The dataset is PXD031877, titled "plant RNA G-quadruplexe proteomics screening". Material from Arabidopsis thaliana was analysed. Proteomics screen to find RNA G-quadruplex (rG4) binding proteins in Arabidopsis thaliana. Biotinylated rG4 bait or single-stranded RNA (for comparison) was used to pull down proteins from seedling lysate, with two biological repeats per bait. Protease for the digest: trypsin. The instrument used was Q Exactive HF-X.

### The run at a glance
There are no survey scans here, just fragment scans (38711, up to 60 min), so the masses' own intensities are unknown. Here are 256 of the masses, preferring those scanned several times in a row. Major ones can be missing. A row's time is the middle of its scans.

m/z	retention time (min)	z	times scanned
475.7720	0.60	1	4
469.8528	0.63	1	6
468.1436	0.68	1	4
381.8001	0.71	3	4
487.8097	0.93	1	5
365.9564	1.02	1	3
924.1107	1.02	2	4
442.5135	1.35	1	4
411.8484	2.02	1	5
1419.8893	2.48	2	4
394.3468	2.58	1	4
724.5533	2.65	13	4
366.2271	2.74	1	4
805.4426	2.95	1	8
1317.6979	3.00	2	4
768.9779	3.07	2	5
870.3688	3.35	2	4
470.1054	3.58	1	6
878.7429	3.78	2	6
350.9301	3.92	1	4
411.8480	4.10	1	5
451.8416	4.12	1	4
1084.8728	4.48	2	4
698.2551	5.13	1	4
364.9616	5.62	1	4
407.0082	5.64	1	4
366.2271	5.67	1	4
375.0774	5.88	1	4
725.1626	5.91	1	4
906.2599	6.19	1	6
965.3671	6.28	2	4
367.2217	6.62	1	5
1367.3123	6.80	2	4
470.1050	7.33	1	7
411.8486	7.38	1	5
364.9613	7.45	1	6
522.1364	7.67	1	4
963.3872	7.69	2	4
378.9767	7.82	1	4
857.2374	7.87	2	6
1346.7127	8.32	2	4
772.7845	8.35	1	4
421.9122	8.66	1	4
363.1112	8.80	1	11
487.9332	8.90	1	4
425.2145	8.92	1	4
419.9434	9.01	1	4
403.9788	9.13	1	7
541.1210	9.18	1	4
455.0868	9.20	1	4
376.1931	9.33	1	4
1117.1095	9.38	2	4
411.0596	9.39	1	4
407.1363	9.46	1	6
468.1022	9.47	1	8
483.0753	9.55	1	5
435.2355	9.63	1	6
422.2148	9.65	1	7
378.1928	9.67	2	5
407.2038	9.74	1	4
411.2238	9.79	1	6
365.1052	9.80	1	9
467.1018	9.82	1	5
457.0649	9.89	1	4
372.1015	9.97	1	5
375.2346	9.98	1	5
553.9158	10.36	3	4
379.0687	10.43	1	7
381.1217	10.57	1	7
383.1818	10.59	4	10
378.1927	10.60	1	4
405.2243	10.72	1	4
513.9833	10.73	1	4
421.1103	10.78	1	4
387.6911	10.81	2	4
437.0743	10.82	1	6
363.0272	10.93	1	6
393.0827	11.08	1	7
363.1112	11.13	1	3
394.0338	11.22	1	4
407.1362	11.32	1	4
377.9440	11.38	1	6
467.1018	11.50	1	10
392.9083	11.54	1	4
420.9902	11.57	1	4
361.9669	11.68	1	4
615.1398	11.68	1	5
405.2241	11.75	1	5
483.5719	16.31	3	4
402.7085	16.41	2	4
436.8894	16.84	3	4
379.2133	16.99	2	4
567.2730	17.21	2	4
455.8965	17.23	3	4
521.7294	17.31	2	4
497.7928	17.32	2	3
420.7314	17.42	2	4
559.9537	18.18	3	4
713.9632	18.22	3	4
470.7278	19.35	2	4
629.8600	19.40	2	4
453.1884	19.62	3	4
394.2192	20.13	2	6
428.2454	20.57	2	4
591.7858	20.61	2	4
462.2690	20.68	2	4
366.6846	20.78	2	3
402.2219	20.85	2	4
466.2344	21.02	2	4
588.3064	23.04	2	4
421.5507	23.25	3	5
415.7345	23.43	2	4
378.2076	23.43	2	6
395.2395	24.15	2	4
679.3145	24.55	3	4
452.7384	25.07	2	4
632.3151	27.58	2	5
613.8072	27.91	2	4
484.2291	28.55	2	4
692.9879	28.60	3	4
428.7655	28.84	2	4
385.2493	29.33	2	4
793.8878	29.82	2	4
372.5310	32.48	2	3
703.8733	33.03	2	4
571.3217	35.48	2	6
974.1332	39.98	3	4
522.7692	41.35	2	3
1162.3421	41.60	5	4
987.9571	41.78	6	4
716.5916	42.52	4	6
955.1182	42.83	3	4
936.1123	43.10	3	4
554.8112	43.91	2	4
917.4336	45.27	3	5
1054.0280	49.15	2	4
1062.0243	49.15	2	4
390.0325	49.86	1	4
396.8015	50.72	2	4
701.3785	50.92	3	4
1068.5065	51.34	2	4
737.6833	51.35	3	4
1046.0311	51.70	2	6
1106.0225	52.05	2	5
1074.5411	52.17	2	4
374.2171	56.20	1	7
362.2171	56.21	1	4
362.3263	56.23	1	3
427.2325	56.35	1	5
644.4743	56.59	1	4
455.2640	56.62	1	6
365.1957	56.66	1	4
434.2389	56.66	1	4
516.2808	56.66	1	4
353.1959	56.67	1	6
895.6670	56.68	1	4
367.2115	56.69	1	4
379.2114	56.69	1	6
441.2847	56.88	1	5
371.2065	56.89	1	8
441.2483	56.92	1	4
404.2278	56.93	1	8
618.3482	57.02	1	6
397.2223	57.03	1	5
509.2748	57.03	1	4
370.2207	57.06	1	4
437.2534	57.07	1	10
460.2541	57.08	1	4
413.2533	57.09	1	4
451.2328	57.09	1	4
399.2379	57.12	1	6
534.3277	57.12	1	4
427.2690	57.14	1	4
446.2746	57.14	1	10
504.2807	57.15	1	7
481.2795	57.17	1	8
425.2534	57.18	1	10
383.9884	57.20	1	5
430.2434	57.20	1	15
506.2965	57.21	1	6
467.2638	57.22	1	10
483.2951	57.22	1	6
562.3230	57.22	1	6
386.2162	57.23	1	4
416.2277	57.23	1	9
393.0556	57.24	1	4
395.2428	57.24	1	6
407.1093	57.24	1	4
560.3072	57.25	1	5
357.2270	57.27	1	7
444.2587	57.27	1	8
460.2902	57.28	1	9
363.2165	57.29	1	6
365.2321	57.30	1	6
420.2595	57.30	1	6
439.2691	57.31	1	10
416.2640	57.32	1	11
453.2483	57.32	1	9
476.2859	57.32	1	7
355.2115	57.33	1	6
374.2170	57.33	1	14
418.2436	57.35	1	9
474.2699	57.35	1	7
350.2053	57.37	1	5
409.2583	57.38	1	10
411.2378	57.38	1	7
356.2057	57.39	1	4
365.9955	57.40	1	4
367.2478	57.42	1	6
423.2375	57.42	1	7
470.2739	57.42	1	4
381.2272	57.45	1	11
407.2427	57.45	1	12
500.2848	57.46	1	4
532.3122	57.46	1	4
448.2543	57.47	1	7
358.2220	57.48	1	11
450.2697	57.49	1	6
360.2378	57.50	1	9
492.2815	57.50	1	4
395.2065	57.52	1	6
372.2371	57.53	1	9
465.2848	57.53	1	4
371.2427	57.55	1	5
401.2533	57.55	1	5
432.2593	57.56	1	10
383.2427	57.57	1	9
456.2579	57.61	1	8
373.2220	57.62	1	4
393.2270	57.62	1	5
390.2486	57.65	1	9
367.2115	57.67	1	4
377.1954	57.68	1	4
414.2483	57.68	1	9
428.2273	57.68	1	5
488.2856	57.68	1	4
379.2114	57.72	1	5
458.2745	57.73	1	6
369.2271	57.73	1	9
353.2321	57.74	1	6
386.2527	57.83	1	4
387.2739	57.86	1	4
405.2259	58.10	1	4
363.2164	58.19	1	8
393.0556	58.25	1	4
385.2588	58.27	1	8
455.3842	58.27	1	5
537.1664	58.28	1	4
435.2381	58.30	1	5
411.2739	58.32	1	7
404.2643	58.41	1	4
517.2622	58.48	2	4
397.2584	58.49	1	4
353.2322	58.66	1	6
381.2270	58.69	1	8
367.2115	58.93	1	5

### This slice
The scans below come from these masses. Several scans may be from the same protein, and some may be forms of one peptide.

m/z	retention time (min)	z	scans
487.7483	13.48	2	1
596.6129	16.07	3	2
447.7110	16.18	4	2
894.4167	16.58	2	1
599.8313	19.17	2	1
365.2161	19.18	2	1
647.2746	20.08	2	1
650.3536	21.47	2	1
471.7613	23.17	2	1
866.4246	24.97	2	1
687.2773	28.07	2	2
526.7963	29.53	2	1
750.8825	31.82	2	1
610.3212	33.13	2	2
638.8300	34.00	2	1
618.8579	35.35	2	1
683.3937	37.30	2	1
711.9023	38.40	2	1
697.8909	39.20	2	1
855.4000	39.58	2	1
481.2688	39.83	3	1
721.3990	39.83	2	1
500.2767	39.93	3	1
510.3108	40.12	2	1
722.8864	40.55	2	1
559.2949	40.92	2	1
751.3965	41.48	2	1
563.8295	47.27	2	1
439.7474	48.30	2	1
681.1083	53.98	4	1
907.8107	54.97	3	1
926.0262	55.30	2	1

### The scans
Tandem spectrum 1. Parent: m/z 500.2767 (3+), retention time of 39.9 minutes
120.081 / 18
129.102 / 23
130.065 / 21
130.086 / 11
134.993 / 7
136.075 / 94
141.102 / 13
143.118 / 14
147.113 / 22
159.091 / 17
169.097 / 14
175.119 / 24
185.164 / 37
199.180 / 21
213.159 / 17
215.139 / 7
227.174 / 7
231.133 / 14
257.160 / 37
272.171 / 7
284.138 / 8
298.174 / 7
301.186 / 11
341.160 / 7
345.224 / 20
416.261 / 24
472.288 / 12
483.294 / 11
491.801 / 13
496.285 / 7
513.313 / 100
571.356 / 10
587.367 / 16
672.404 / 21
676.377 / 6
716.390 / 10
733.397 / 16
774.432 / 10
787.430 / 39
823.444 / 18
Marked peaks: y1 (175.119), y3 (345.224), y4 (416.261), y5 (513.313), y5++ (257.160), y6 (676.377), y7 (733.397), b4 (483.294), b7 (823.444), y5-NH3 (496.285), int PA-CO (141.102), int PA (169.097), int PW (284.138), int PVT (298.174), int PWG (341.160), imm. Y (136.075), imm. W (159.091)
Leading candidate: (+57.02)-KPVTPWGYPALGR
Match confidence: low
Close rivals: K(+57.02)PVTPWGYPALGR - very low

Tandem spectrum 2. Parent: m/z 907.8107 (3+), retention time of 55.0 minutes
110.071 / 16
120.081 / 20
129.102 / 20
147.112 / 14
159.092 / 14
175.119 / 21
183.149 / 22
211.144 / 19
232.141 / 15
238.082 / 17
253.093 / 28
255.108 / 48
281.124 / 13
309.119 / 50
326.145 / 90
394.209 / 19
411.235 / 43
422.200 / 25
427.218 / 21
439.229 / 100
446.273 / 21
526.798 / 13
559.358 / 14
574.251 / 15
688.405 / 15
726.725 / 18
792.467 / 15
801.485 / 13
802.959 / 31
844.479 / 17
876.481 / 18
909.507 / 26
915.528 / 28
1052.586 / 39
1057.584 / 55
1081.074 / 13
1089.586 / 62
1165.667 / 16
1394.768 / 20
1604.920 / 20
Marked peaks: y1 (175.119), y2 (232.141), y4 (446.273), y5 (559.358), y6 (688.405), y7 (801.485), y8 (915.528), y9 (1052.586), y9++ (526.798), y10 (1165.667), y13 (1394.768), y15 (1604.920), y15++ (802.959), y16++ (876.481), y16-CH4SO++ (844.479), imm. H (110.071)
Leading candidate: MGNALPLSADM(+15.99)PLGTAIHNIEITLGR
Match confidence: high
Close rivals: M(+15.99)GNALPLSADMPLGTAIHNIEITLGR - very low

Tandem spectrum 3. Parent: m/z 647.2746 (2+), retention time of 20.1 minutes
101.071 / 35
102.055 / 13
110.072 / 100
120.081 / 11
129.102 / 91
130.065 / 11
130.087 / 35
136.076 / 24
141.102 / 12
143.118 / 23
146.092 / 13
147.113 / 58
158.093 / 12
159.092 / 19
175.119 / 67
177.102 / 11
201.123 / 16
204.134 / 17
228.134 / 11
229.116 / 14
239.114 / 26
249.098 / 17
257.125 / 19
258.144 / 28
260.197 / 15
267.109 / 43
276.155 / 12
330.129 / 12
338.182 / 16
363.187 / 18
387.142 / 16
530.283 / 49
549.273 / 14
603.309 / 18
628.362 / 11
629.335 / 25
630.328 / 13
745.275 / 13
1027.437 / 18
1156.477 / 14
Marked peaks: y1 (147.113), y2 (276.155), y3 (363.187), y8 (1027.437), y9 (1156.477), b2 (267.109), b6 (745.275), y1-H2O (129.102), y1-NH3 (130.087), y2-H2O (258.144), b2-H2O (249.098), a2 (239.114), imm. E (102.055), imm. H (110.072), imm. Y (136.076), imm. W (159.092)
Leading candidate: HEYEGEWSEK
Match confidence: very high

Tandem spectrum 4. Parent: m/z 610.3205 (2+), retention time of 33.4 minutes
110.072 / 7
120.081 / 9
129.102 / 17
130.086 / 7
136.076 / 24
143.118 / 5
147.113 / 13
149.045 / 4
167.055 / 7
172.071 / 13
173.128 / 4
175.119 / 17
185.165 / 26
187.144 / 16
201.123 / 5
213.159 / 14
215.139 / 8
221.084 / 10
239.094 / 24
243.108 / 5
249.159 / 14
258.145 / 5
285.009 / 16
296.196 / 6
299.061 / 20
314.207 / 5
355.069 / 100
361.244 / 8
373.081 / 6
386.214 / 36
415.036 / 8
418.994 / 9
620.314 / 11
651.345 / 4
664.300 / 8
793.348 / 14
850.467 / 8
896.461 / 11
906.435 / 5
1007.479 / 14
Marked peaks: y1 (175.119), y3 (386.214), y5 (664.300), y6 (793.348), y7 (906.435), y8 (1007.479), b2 (213.159), b3 (314.207), b3-H2O (296.196), a2 (185.165), imm. Y (136.076)
Leading candidate: IVTIEYDPNR
Match confidence: very high

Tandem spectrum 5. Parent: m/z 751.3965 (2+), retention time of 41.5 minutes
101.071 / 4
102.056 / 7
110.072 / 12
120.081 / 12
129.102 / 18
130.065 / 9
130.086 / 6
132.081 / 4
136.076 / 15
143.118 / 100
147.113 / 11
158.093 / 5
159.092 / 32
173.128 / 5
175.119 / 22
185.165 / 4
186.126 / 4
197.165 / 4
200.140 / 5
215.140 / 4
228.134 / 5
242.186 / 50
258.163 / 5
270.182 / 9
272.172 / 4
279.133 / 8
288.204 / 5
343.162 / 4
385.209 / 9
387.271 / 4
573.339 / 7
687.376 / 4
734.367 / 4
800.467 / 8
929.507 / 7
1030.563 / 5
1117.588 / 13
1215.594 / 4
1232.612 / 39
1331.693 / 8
Marked peaks: y1 (175.119), y2 (288.204), y3 (387.271), y5 (573.339), y7 (800.467), y8 (929.507), y9 (1030.563), y10 (1117.588), y11 (1232.612), y12 (1331.693), b2 (270.182), b3 (385.209), y1-NH3 (158.093), y11-NH3 (1215.594), a1 (143.118), a2 (242.186), int NL-CO (200.140), int NL (228.134), imm. E (102.056)
Leading candidate: (+57.02)-IVDSTENLGEVLR
Match confidence: moderate

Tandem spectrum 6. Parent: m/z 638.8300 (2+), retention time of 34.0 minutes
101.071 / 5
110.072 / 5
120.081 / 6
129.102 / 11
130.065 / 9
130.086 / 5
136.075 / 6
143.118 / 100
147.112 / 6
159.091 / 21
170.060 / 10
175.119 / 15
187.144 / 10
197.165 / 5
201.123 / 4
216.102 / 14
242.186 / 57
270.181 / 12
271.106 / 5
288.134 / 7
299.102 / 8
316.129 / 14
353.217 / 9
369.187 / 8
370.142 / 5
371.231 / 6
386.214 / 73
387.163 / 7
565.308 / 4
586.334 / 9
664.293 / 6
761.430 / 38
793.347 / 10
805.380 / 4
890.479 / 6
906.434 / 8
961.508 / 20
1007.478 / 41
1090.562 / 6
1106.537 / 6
Against scan 4, this peptide measures about 57.02 Da heavier. The peaks in common include scan 4's y1, y3, y5, y6, y7 and y8. Moved by the same mass: scan 4's b2 to 270.181, b3 to 371.231.
Marked peaks: y1 (175.119), y3 (386.214), y5 (664.293), y6 (793.347), y7 (906.434), y8 (1007.478), y9 (1106.537), b2 (270.181), b3 (371.231), y3-NH3 (369.187), b3-H2O (353.217), a1 (143.118), a2 (242.186), int VT (201.123), imm. Y (136.075)
Leading candidate: (+57.02)-IVTIEYDPNR
Match confidence: high

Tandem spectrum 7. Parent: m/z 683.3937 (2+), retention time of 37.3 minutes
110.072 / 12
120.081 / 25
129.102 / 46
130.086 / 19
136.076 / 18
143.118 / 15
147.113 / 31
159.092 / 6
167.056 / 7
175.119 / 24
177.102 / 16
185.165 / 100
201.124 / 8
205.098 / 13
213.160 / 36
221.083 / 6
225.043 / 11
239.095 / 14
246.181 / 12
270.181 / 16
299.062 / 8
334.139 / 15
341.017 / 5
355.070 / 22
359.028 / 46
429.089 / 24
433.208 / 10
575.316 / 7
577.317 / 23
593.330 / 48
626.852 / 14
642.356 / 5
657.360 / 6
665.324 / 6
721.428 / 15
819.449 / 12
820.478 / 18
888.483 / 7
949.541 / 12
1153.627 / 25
Marked peaks: y1 (147.113), y2 (246.181), y5 (593.330), y6 (721.428), y8 (949.541), y10 (1153.627), y10++ (577.317), y11++ (626.852), b2 (213.160), b3 (270.181), y1-H2O (129.102), y1-NH3 (130.086), y5-H2O (575.316), a2 (185.165), int GF-CO (177.102), int GF (205.098), int GFE (334.139), int VGFE (433.208), imm. F (120.081), imm. Y (136.076)
Leading candidate: IVGFEVKPYSVK
Match confidence: very high

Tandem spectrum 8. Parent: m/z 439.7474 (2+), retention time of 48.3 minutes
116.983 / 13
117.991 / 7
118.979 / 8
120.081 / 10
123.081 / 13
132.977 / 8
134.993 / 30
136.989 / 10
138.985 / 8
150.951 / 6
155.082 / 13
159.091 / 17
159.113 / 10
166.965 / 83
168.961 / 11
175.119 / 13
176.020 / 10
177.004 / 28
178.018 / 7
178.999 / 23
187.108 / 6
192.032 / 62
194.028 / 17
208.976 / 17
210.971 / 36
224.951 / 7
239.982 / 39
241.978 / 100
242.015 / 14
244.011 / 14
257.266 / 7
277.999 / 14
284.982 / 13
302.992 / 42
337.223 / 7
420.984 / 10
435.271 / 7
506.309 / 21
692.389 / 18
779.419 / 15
Marked peaks: y1 (175.119), y3 (435.271), y4 (506.309), y5 (692.389), y6 (779.419), b2 (187.108), a2 (159.113), imm. F (120.081), imm. W (159.091)
Leading candidate: VSWAFLR
Match confidence: high

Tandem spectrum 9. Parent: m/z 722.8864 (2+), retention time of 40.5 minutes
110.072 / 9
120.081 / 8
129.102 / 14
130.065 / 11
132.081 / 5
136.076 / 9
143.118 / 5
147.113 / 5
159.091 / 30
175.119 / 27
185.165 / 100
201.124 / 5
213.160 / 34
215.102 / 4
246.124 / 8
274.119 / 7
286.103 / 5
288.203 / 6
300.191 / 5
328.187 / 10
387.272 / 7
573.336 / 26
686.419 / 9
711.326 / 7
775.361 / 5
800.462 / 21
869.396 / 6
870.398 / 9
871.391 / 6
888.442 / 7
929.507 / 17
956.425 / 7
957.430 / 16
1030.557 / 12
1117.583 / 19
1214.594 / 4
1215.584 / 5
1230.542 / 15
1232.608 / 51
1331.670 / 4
Marked peaks: y1 (175.119), y2 (288.203), y3 (387.272), y5 (573.336), y6 (686.419), y7 (800.462), y8 (929.507), y9 (1030.557), y10 (1117.583), y11 (1232.608), y12 (1331.670), b2 (213.160), b3 (328.187), y11-H2O (1214.594), y11-NH3 (1215.584), a2 (185.165), a3 (300.191), int VD (215.102)
Leading candidate: IVDSTENLGEVLR
Match confidence: very high

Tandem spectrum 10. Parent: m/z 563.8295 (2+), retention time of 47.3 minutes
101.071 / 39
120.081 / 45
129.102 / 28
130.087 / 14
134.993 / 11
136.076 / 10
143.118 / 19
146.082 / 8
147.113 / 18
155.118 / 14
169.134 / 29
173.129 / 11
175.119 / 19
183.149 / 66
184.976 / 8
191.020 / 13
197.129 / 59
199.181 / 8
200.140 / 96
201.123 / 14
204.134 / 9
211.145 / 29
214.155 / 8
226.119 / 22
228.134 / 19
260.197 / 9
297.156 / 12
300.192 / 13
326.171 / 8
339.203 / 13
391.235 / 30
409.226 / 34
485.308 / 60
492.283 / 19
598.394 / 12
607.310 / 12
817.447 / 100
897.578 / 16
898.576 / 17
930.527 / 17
Marked peaks: y1 (147.113), y3 (391.235), y4 (492.283), y5 (607.310), y7 (817.447), y7++ (409.226), y8 (930.527), b2 (197.129), y1-H2O (129.102), y1-NH3 (130.087), a2 (169.134), int PLD (326.171), imm. F (120.081)
Leading candidate: VPLPLDTPFK
Match confidence: very high

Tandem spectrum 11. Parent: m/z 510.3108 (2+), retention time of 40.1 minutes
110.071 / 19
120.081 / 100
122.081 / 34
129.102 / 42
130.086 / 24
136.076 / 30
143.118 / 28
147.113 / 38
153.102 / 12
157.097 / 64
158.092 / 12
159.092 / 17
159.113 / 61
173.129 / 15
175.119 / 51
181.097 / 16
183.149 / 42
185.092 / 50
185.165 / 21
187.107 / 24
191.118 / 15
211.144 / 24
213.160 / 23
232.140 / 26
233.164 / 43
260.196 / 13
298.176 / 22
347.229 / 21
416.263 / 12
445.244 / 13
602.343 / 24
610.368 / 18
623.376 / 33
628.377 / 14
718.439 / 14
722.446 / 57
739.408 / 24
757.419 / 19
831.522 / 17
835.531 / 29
Marked peaks: y1 (147.113), y2 (260.196), y3 (347.229), y5 (623.376), y6 (722.446), y7 (835.531), b2 (185.092), b3 (298.176), y1-H2O (129.102), y1-NH3 (130.086), a2 (157.097), imm. Y (136.076)
Leading candidate: SPIVIYSIK
Match confidence: very high

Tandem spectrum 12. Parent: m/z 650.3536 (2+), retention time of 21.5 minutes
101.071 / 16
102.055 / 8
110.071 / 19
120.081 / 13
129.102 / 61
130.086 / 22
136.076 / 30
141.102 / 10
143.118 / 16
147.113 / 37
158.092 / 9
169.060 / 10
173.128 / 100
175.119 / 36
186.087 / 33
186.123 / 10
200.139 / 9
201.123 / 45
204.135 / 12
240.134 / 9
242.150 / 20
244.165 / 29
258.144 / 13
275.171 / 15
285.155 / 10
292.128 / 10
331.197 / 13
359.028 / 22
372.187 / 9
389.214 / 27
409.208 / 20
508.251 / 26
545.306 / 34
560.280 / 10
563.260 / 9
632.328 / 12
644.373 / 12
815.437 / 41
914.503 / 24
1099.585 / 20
Marked peaks: y1 (147.113), y2 (275.171), y3 (389.214), y5 (545.306), y6 (644.373), y8 (815.437), y9 (914.503), y11 (1099.585), b2 (201.123), b3 (258.144), y1-H2O (129.102), y1-NH3 (130.086), y3-NH3 (372.187), b3-H2O (240.134), a2 (173.128), int GQ-CO (158.092), int GQ (186.087), int VGQ (285.155), imm. Q (101.071)
Leading candidate: TVGQVGNVGVNQK
Match confidence: very high

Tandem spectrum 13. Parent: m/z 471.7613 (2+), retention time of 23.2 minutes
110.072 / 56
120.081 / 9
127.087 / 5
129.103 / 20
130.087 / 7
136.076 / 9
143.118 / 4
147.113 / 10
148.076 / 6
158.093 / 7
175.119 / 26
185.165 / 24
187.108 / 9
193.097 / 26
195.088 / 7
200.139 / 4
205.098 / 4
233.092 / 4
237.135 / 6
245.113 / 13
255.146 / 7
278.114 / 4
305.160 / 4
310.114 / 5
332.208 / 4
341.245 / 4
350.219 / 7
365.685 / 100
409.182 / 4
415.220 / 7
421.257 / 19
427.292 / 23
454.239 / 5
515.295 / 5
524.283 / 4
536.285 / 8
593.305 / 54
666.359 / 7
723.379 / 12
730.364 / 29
Marked peaks: y1 (175.119), y3 (421.257), y4 (536.285), y5 (593.305), y6 (730.364), y6++ (365.685), y7++ (415.220), b3 (350.219), y1-NH3 (158.093), y2-NH3 (305.160), b3-H2O (332.208), a2 (185.165), int HG (195.088), int VH (237.135), int HGD (310.114), int VHGD (409.182), imm. H (110.072), imm. F (120.081)
Leading candidate: LVHGDVFR
Match confidence: very high

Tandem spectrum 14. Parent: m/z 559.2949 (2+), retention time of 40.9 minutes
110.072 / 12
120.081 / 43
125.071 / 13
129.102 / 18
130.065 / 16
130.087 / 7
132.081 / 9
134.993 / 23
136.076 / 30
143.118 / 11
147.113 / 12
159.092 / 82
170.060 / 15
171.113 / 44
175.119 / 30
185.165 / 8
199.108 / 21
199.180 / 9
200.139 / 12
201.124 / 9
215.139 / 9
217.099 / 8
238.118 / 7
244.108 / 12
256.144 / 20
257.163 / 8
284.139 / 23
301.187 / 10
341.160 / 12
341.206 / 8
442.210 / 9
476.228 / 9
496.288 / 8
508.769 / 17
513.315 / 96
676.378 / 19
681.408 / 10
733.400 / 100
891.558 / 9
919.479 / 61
Marked peaks: y1 (175.119), y5 (513.315), y5++ (257.163), y6 (676.378), y7 (733.400), y8 (919.479), y9++ (508.769), b2 (199.108), b4 (442.210), y5-NH3 (496.288), a2 (171.113), int WG (244.108), int PW-CO (256.144), int PW (284.139), int PWG (341.160), imm. Y (136.076), imm. W (159.092)
Leading candidate: TPWGYPALGR
Match confidence: very high

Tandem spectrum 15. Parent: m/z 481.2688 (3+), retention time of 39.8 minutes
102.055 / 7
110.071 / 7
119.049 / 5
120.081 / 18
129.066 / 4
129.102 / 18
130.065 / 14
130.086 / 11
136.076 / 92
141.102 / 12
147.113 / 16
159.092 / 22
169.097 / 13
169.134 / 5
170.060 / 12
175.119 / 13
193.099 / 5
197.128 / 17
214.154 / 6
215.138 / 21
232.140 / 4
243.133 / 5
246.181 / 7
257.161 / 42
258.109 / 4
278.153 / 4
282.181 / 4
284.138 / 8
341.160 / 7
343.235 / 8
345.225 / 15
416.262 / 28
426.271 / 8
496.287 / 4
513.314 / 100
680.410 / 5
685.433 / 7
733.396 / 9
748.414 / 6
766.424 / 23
Relative to scan 14, this peptide measures about 324.21 Da heavier. The peaks in common include that scan's y1, y5, y5++ and y7. Moved by the same mass: scan 14's b4 to 766.424 (b7 here).
Marked peaks: y1 (175.119), y2 (232.140), y3 (345.225), y4 (416.262), y5 (513.314), y5++ (257.161), y7 (733.396), b4 (426.271), b7 (766.424), y5-NH3 (496.287), b7-H2O (748.414), int PA-CO (141.102), int PA (169.097), int PV-CO (169.134), int PV (197.128), int PAL (282.181), int PW (284.138), int PWG (341.160), imm. Y (136.076), imm. W (159.092)
Leading candidate: KPVTPWGYPALGR
Match confidence: very high

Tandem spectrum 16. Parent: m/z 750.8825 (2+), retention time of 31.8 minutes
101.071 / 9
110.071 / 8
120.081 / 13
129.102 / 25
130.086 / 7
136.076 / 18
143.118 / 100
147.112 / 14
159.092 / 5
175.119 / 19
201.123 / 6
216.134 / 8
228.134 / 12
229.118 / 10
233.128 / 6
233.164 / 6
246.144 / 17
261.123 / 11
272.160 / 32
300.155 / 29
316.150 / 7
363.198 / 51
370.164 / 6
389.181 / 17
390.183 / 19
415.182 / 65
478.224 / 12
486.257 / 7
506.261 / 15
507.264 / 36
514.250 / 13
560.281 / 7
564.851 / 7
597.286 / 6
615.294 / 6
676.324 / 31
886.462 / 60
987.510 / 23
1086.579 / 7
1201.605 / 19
Marked peaks: y1 (175.119), y3 (363.198), y4 (478.224), y6 (676.324), y8 (886.462), y9 (987.510), y10 (1086.579), y11 (1201.605), b2 (300.155), b3 (415.182), b4 (514.250), b5 (615.294), b5-H2O (597.286), a1 (143.118), a2 (272.160), a4 (486.257), int VT (201.123), int DVT (316.150)
Leading candidate: (+57.02)-IEDVTPIPTDSTR
Match confidence: low
Close rivals: IE(+57.02)DVTPIPTDSTR - very low

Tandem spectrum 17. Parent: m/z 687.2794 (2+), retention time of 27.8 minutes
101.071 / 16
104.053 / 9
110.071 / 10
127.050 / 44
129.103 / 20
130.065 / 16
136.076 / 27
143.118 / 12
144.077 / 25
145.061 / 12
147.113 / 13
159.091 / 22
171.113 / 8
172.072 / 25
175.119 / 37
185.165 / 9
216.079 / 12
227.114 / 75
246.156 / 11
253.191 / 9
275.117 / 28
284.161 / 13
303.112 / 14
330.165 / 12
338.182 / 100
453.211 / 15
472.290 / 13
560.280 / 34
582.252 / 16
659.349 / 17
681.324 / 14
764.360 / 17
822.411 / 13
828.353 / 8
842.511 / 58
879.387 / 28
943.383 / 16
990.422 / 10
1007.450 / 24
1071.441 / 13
Marked peaks: y1 (175.119), y2 (338.182), y3 (453.211), y4 (582.252), y5 (681.324), y6 (828.353), y7 (943.383), y8 (1071.441), b1 (172.072), b2 (303.112), y6-CH4SO (764.360), y7-CH4SO (879.387), y8-CH4SO (1007.450), a1 (144.077), a2 (275.117), imm. Q (101.071), imm. M (104.053), imm. Y (136.076)
Leading candidate: (+57.02)-NMQDM(+15.99)VEDYR
Match confidence: high

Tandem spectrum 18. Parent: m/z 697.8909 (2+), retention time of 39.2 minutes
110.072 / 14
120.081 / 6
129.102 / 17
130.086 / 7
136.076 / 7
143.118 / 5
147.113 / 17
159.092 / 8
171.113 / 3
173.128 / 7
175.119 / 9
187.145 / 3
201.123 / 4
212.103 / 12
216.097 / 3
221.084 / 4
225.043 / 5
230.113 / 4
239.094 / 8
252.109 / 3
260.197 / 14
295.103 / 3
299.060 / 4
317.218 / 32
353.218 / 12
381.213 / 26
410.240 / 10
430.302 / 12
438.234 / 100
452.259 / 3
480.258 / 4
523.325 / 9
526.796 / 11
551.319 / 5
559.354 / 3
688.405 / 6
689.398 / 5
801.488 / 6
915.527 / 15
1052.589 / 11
Relative to scan 2, this peptide measures about 1326.64 Da lighter. The peaks in common include scan 2's y1, y5, y6, y7, y8, y9 and y9++.
Marked peaks: y1 (175.119), y5 (559.354), y6 (688.405), y7 (801.488), y8 (915.527), y9 (1052.589), y9++ (526.796), b3 (230.113), b5 (480.258), b3-H2O (212.103), a5 (452.259), imm. H (110.072)
Leading candidate: GTAIHNIEITLGR
Match confidence: very high

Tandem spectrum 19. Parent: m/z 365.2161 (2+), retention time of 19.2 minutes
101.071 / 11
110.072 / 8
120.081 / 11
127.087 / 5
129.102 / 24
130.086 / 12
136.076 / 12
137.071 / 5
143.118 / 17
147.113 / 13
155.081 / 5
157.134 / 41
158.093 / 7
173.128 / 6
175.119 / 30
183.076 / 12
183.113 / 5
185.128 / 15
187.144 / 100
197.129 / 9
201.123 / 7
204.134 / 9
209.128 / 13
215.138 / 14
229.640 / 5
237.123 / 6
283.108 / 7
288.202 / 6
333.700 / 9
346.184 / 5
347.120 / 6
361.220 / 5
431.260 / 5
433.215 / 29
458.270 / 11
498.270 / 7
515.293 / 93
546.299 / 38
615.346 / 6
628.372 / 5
Marked peaks: y1 (175.119), y3 (361.220), y4 (458.270), y4++ (229.640), y5 (515.293), y6 (628.372), b2 (215.138), y1-NH3 (158.093), y5-NH3 (498.270), b2-H2O (197.129), a2 (187.144), int GP-CO (127.087), int GP (155.081)
Leading candidate: TLGPSVR
Match confidence: very high

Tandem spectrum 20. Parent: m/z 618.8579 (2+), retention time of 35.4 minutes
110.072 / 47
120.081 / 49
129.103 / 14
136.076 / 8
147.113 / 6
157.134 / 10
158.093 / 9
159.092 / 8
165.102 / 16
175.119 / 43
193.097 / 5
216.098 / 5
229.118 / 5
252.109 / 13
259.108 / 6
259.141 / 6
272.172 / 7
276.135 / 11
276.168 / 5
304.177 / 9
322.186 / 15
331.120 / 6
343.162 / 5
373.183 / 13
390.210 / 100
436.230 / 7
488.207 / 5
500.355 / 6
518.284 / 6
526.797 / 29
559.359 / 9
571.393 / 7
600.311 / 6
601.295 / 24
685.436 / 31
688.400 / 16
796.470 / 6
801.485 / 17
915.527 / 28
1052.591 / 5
Compared with scan 18, this peptide measures about 158.07 Da lighter. The peaks in common include scan 18's y1, y5, y6, y7, y8, y9 and y9++. Shifted by that mass: scan 18's b5 to 322.186 (b3 here).
Marked peaks: y1 (175.119), y5 (559.359), y6 (688.400), y7 (801.485), y8 (915.527), y9 (1052.591), y9++ (526.797), b3 (322.186), b4 (436.230), y1-NH3 (158.093), y9-NH3++ (518.284), b3-H2O (304.177), a2 (157.134), int HN (252.109), imm. H (110.072)
Leading candidate: AIHNIEITLGR
Match confidence: very high

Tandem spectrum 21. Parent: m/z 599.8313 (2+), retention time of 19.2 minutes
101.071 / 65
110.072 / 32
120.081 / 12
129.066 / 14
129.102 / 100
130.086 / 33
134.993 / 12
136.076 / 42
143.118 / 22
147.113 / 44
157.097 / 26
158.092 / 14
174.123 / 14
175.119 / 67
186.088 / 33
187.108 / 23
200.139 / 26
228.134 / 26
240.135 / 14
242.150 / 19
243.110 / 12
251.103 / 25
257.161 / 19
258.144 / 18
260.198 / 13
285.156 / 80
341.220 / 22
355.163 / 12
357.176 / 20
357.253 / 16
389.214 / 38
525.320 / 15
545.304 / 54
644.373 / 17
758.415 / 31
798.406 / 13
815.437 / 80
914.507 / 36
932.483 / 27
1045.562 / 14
Against scan 12, this peptide measures about 101.04 Da lighter. Shared peaks include that scan's y1, y3, y5, y6, y8 and y9. Moved by the same mass: that scan's b3 to 157.097 (b2 here).
Marked peaks: y1 (147.113), y3 (389.214), y5 (545.304), y6 (644.373), y7 (758.415), y8 (815.437), y9 (914.507), b2 (157.097), b3 (285.156), y1-NH3 (130.086), y2-NH3 (258.144), y8-NH3 (798.406), a2 (129.102), a3 (257.161), int GQ-CO (158.092), int GQ (186.088), int QV-CO (200.139), int QV (228.134), int NQ (243.110), imm. Q (101.071)
Leading candidate: VGQVGNVGVNQK
Match confidence: very high

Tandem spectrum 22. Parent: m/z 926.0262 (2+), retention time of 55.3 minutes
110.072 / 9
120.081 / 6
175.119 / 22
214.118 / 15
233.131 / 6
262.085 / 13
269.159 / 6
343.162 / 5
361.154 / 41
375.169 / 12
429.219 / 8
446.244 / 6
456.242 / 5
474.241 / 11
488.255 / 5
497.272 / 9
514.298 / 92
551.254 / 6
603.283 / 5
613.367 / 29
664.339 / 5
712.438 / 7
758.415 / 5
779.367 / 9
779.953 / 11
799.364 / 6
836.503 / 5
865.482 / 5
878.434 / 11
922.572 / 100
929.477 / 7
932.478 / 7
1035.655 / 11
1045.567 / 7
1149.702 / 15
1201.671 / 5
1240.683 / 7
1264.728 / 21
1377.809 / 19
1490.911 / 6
Marked peaks: y1 (175.119), y4 (514.298), y5 (613.367), y6 (712.438), y8 (922.572), y9 (1035.655), y10 (1149.702), y11 (1264.728), y12 (1377.809), b2 (214.118), b3 (361.154), b4 (474.241), b8 (929.477), y4-NH3 (497.272), b7-NH3 (799.364), b8-CH4SO (865.482), a4 (446.244), int NM(+15.99) (262.085), int LDN (343.162), int NM(+15.99)I (375.169), int ILDN (456.242), int NM(+15.99)IL (488.255)
Leading candidate: VNM(+15.99)ILDNLPLVVPIER
Match confidence: very high

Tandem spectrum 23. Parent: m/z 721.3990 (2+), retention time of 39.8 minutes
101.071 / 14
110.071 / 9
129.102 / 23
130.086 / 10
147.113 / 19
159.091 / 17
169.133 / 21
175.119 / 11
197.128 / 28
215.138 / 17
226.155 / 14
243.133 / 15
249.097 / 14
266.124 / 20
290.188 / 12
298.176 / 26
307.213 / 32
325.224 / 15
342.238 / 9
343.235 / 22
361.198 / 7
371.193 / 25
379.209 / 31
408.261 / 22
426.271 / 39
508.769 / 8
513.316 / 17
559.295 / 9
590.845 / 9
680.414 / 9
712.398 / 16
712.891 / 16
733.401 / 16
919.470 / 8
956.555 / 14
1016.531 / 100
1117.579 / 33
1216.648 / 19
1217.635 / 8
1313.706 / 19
Same neutral mass as scan 15, at another charge and at about the same time. The peaks in common include that scan's b4, y1, y5 and y7.
Marked peaks: y1 (175.119), y5 (513.316), y7 (733.401), y9 (1016.531), y9++ (508.769), y10 (1117.579), y10++ (559.295), y11 (1216.648), y12 (1313.706), b2 (226.155), b3 (325.224), b4 (426.271), b3-H2O (307.213), b4-H2O (408.261), p-H2O++ (712.398), p-NH3++ (712.891), int PV-CO (169.133), int PV (197.128), int PVT (298.176), imm. W (159.091)
Leading candidate: KPVTPWGYPALGR
Match confidence: very high
Another precursor seems to contribute: LEQIYLHSLPVK [z=2] - y1 (147.113), b2 (243.133), y3 (343.235), b3 (371.193), y6 (680.414), y8 (956.555)

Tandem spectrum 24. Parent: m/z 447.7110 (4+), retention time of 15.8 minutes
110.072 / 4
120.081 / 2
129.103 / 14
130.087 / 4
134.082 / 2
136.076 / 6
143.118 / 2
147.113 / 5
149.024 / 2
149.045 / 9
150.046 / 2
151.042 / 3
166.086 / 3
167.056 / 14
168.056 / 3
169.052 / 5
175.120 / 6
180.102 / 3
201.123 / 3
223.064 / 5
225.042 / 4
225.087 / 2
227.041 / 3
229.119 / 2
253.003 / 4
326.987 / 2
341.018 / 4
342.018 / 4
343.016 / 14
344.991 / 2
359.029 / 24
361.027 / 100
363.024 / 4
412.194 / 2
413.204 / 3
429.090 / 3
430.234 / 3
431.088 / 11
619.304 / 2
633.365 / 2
Marked peaks: none
Leading candidate: no reliable match

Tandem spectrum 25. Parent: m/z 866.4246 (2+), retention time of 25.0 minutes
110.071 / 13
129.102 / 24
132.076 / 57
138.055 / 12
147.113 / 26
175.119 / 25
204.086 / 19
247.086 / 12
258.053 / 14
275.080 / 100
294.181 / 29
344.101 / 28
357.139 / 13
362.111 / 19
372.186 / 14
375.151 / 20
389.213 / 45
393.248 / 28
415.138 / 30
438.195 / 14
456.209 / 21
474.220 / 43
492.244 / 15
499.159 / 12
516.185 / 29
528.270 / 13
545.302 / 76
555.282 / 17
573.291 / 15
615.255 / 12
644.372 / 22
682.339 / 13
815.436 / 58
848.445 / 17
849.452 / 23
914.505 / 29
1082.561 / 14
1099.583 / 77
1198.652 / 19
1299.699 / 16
Relative to scan 12, the neutral mass is about 432.14 Da heavier. Recurring here: scan 12's y1, y3, y5, y6, y8, y9 and y11.
Marked peaks: y1 (147.113), y3 (389.213), y5 (545.302), y6 (644.372), y8 (815.436), y9 (914.505), y11 (1099.583), y12 (1198.652), y13 (1299.699), b2 (275.080), b3 (362.111), y1-H2O (129.102), y3-NH3 (372.186), y11-NH3 (1082.561), b2-NH3 (258.053), b3-H2O (344.101), b4-H2O (415.138), b5-H2O (516.185), b6-H2O (615.255), a2 (247.086)
Leading candidate: NC(+57.02)SATVGQVGNVGVNQK
Match confidence: very high

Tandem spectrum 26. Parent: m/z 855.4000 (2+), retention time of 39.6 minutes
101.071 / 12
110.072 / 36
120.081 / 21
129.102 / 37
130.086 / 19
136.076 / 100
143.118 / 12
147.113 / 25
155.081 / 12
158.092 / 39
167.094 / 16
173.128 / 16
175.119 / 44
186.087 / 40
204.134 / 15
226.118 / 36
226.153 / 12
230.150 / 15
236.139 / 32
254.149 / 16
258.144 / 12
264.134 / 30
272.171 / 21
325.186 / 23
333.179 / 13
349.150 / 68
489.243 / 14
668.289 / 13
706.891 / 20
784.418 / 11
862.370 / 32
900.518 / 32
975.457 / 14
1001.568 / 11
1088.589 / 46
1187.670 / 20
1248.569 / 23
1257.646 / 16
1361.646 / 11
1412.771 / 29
Marked peaks: y1 (147.113), y3 (333.179), y6 (668.289), y7 (862.370), y8 (975.457), y10 (1248.569), y11 (1361.646), b2 (186.087), b3 (349.150), y1-H2O (129.102), y1-NH3 (130.086), y2-H2O (258.144), a2 (158.092), imm. H (110.072), imm. Y (136.076)
Leading candidate: NAYIC(+57.02)LIH(+57.02)YGDGEK
Match confidence: moderate

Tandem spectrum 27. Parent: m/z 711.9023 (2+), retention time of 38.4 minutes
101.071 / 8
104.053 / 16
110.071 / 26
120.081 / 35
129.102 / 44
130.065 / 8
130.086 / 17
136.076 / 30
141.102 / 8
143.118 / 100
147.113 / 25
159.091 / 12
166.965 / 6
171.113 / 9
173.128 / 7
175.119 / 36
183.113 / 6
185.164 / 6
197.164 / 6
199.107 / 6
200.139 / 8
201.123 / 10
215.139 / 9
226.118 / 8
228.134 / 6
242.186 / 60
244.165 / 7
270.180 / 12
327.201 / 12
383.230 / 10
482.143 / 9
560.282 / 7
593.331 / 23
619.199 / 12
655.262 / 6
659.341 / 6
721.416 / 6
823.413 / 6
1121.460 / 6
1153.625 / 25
Relative to scan 7, this peptide measures about 57.02 Da heavier. Recurring here: scan 7's y1, y5, y6 and y10. Moved by the same mass: scan 7's b2 to 270.180, b3 to 327.201.
Marked peaks: y1 (147.113), y5 (593.331), y6 (721.416), y10 (1153.625), b1 (171.113), b2 (270.180), b3 (327.201), y1-H2O (129.102), y1-NH3 (130.086), a1 (143.118), a2 (242.186), imm. F (120.081), imm. Y (136.076)
Leading candidate: (+57.02)-IVGFEVKPYSVK
Match confidence: high

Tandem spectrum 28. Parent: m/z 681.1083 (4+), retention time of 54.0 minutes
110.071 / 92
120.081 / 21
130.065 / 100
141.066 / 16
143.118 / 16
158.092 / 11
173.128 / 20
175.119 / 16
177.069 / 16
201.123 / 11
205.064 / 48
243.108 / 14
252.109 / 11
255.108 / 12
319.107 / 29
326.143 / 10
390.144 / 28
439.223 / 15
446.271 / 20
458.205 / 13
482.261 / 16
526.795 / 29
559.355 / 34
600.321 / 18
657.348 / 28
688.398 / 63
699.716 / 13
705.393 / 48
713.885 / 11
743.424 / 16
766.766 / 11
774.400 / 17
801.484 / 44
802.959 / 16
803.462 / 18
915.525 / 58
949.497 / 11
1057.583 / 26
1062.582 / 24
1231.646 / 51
The same neutral mass as scan 2, in a different charge state. A modification may sit on another residue here, which would move the fragments between the two sites. The peaks in common include scan 2's y1, y4, y5, y6, y7, y8, y9++ and y15++.
Marked peaks: y1 (175.119), y4 (446.271), y5 (559.355), y6 (688.398), y7 (801.484), y8 (915.525), y9++ (526.795), y15++ (802.959), b2 (205.064), b3 (319.107), b4 (390.144), y1-NH3 (158.092), b2-CH4SO (141.066), b3-CH4SO (255.108), b4-CH4SO (326.143), a2 (177.069), int LS-CO (173.128), int LS (201.123), int GNA (243.108), int HN (252.109), imm. H (110.071), y15++ M+1 (803.462)
Leading candidate: M(+15.99)GNALPLSADMPLGTAIHNIEITLGR
Match confidence: high

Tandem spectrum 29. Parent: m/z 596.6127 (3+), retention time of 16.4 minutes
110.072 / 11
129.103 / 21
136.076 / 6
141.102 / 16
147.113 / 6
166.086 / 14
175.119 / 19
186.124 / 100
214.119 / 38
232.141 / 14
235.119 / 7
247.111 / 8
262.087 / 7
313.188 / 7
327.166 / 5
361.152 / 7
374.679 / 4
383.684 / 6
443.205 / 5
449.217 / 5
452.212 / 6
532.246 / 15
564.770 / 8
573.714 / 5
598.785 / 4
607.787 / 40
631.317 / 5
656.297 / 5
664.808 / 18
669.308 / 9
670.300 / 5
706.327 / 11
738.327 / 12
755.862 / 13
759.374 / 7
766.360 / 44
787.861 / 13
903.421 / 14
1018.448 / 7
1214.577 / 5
Marked peaks: y1 (175.119), y2 (232.141), y6 (532.246), y7 (669.308), y8 (766.360), y8++ (383.684), y9 (903.421), y9++ (452.212), y10 (1018.448), y12 (1214.577), y12++ (607.787), y13++ (664.808), y14++ (738.327), y15++ (787.861), b2 (214.119), b3 (313.188), y8-H2O++ (374.679), y9-H2O++ (443.205), y12-H2O++ (598.785), y13-NH3++ (656.297), y14-CH4SO++ (706.327), y15-CH4SO++ (755.862), a2 (186.124), int HP (235.119), int VM(+15.99) (247.111), int M(+15.99)N (262.087), int VM(+15.99)N (361.152), int PVDH (449.217), imm. H (110.072)
Leading candidate: (+57.02)-GVVM(+15.99)NPVDHPHGGGEGR
Match confidence: moderate

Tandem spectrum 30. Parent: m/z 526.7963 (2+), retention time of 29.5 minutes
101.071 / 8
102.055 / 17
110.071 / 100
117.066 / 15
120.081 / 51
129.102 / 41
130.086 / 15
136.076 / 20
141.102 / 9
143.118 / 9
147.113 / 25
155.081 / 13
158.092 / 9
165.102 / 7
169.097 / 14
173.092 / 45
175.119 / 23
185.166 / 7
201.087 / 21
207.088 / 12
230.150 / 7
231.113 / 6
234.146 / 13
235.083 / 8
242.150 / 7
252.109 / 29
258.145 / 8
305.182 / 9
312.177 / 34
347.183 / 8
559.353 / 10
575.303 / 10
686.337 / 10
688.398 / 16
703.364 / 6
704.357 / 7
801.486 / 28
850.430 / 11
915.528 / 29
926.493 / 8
Against scan 20, this peptide measures about 184.12 Da lighter. The peaks in common include that scan's y1, y5, y6, y7 and y8. Shifted by that mass: scan 20's b4 to 252.109 (b2 here).
Marked peaks: y1 (175.119), y5 (559.353), y6 (688.398), y7 (801.486), y8 (915.528), b2 (252.109), y1-NH3 (158.092), b2-NH3 (235.083), b3-H2O (347.183), imm. E (102.055), imm. H (110.071)
Leading candidate: HNIEITLGR
Match confidence: very high

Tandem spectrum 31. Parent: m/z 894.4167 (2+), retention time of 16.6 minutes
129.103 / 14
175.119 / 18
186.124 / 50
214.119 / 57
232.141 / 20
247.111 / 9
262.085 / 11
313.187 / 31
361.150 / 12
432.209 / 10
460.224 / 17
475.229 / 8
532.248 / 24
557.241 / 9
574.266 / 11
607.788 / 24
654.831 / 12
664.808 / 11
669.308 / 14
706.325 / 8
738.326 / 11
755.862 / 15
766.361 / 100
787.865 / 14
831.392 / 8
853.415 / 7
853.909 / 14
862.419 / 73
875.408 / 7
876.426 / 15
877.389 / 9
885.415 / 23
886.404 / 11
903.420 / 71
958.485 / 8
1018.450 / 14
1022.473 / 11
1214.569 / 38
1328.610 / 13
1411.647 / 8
Marked peaks: y1 (175.119), y2 (232.141), y5 (475.229), y6 (532.248), y7 (669.308), y8 (766.361), y9 (903.420), y10 (1018.450), y12 (1214.569), y12++ (607.788), y13 (1328.610), y13++ (664.808), y14++ (738.326), y15++ (787.865), b2 (214.119), b3 (313.187), b4 (460.224), b5 (574.266), b8 (885.415), b9 (1022.473), y14-CH4SO (1411.647), y14-CH4SO++ (706.325), y15-CH4SO++ (755.862), b5-NH3 (557.241), a2 (186.124), p-CH4SO++ (862.419), int VM(+15.99) (247.111), int M(+15.99)N (262.085)
Leading candidate: (+57.02)-GVVM(+15.99)NPVDHPHGGGEGR
Match confidence: moderate

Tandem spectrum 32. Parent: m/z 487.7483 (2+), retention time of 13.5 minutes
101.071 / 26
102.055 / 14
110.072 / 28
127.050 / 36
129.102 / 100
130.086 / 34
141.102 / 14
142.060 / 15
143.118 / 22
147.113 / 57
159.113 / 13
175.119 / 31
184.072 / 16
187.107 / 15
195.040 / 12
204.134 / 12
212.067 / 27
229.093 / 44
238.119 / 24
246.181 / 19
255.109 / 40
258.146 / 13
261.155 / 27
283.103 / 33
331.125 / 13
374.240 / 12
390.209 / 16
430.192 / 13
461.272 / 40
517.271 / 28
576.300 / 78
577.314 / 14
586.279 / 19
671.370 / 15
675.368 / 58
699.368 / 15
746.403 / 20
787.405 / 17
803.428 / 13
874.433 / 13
Marked peaks: y1 (147.113), y2 (246.181), y3 (374.240), y4 (461.272), y5 (576.300), y6 (675.368), y7 (746.403), y8 (803.428), b2 (229.093), y1-H2O (129.102), y1-NH3 (130.086), b2-NH3 (212.067), b3-NH3 (283.103), int DSQ (331.125), int VDSQ (430.192), imm. Q (101.071)
Leading candidate: (+57.02)-NGAVDSQVK
Match confidence: moderate

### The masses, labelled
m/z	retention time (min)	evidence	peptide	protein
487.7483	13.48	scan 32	(+57.02)-NGAVDSQVK (uncertain)	rpl2-A, if the peptide is right
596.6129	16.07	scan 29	(+57.02)-GVVM(+15.99)NPVDHPHGGGEGR (uncertain)	rpl2-A, if the peptide is right
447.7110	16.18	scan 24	unknown	-
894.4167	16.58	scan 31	(+57.02)-GVVM(+15.99)NPVDHPHGGGEGR (uncertain)	rpl2-A, if the peptide is right
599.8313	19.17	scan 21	VGQVGNVGVNQK	rpl2-A
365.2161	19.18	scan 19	TLGPSVR	RPS14B (or a close relative)
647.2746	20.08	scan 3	HEYEGEWSEK	TMN8
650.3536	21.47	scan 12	TVGQVGNVGVNQK	rpl2-A
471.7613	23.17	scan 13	LVHGDVFR	TMN8 (or a close relative)
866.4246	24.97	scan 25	NC(+57.02)SATVGQVGNVGVNQK	rpl2-A
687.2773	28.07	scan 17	(+57.02)-NMQDM(+15.99)VEDYR	-
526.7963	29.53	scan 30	HNIEITLGR	rpl2-A
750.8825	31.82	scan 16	(+57.02)-IEDVTPIPTDSTR (uncertain)	RPS14B (or a close relative), if the peptide is right
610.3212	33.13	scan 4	IVTIEYDPNR	rpl2-A
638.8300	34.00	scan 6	(+57.02)-IVTIEYDPNR	rpl2-A
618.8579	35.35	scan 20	AIHNIEITLGR	rpl2-A
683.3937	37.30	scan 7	IVGFEVKPYSVK	TMN8 (or a close relative)
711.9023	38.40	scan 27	(+57.02)-IVGFEVKPYSVK	TMN8 (or a close relative)
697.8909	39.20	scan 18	GTAIHNIEITLGR	rpl2-A
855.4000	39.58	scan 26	NAYIC(+57.02)LIH(+57.02)YGDGEK (uncertain)	rpl2-A, if the peptide is right
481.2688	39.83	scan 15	KPVTPWGYPALGR	rpl2-A
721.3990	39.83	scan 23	KPVTPWGYPALGR	rpl2-A
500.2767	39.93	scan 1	(+57.02)-KPVTPWGYPALGR (only a guess)	rpl2-A, if the peptide is right
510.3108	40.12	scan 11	SPIVIYSIK	SBT4.1
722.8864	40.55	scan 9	IVDSTENLGEVLR	TMN8 (or a close relative)
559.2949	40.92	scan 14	TPWGYPALGR	rpl2-A
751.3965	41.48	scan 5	(+57.02)-IVDSTENLGEVLR (uncertain)	TMN8 (or a close relative), if the peptide is right
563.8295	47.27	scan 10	VPLPLDTPFK	SBT4.1
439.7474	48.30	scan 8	VSWAFLR	SBT4.1
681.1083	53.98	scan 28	M(+15.99)GNALPLSADMPLGTAIHNIEITLGR	a variant or close relative of rpl2-A
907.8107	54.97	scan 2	MGNALPLSADM(+15.99)PLGTAIHNIEITLGR (site uncertain)	a variant or close relative of rpl2-A
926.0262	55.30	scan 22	VNM(+15.99)ILDNLPLVVPIER	TMN8 (or a close relative)

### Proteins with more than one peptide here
- Scans 2, 4, 6, 12, 14, 15, 18, 20, 21, 23, 25, 28 and 30: 10 peptides of Large ribosomal subunit protein uL2cz/uL2cy (rpl2-A, P56791) or of its close relatives. Scans 1, 26, 29, 31 and 32 may belong here too.
- Scans 3, 7, 9, 13, 22 and 27: 5 peptides of Transmembrane 9 superfamily member 8 (TMN8, F4KIB2). These scans cover residues 79-91, 136-151, 204-225 and 335-342 of its 648 residues. 4 of the peptides could also come from a close relative. Scan 5 may belong here too.
- Scans 8, 10 and 11: 3 peptides of Subtilisin-like protease SBT4.1 (SBT4.1, F4IG09). These scans cover residues 287-293, 664-673 and 761-769 of its 775 residues.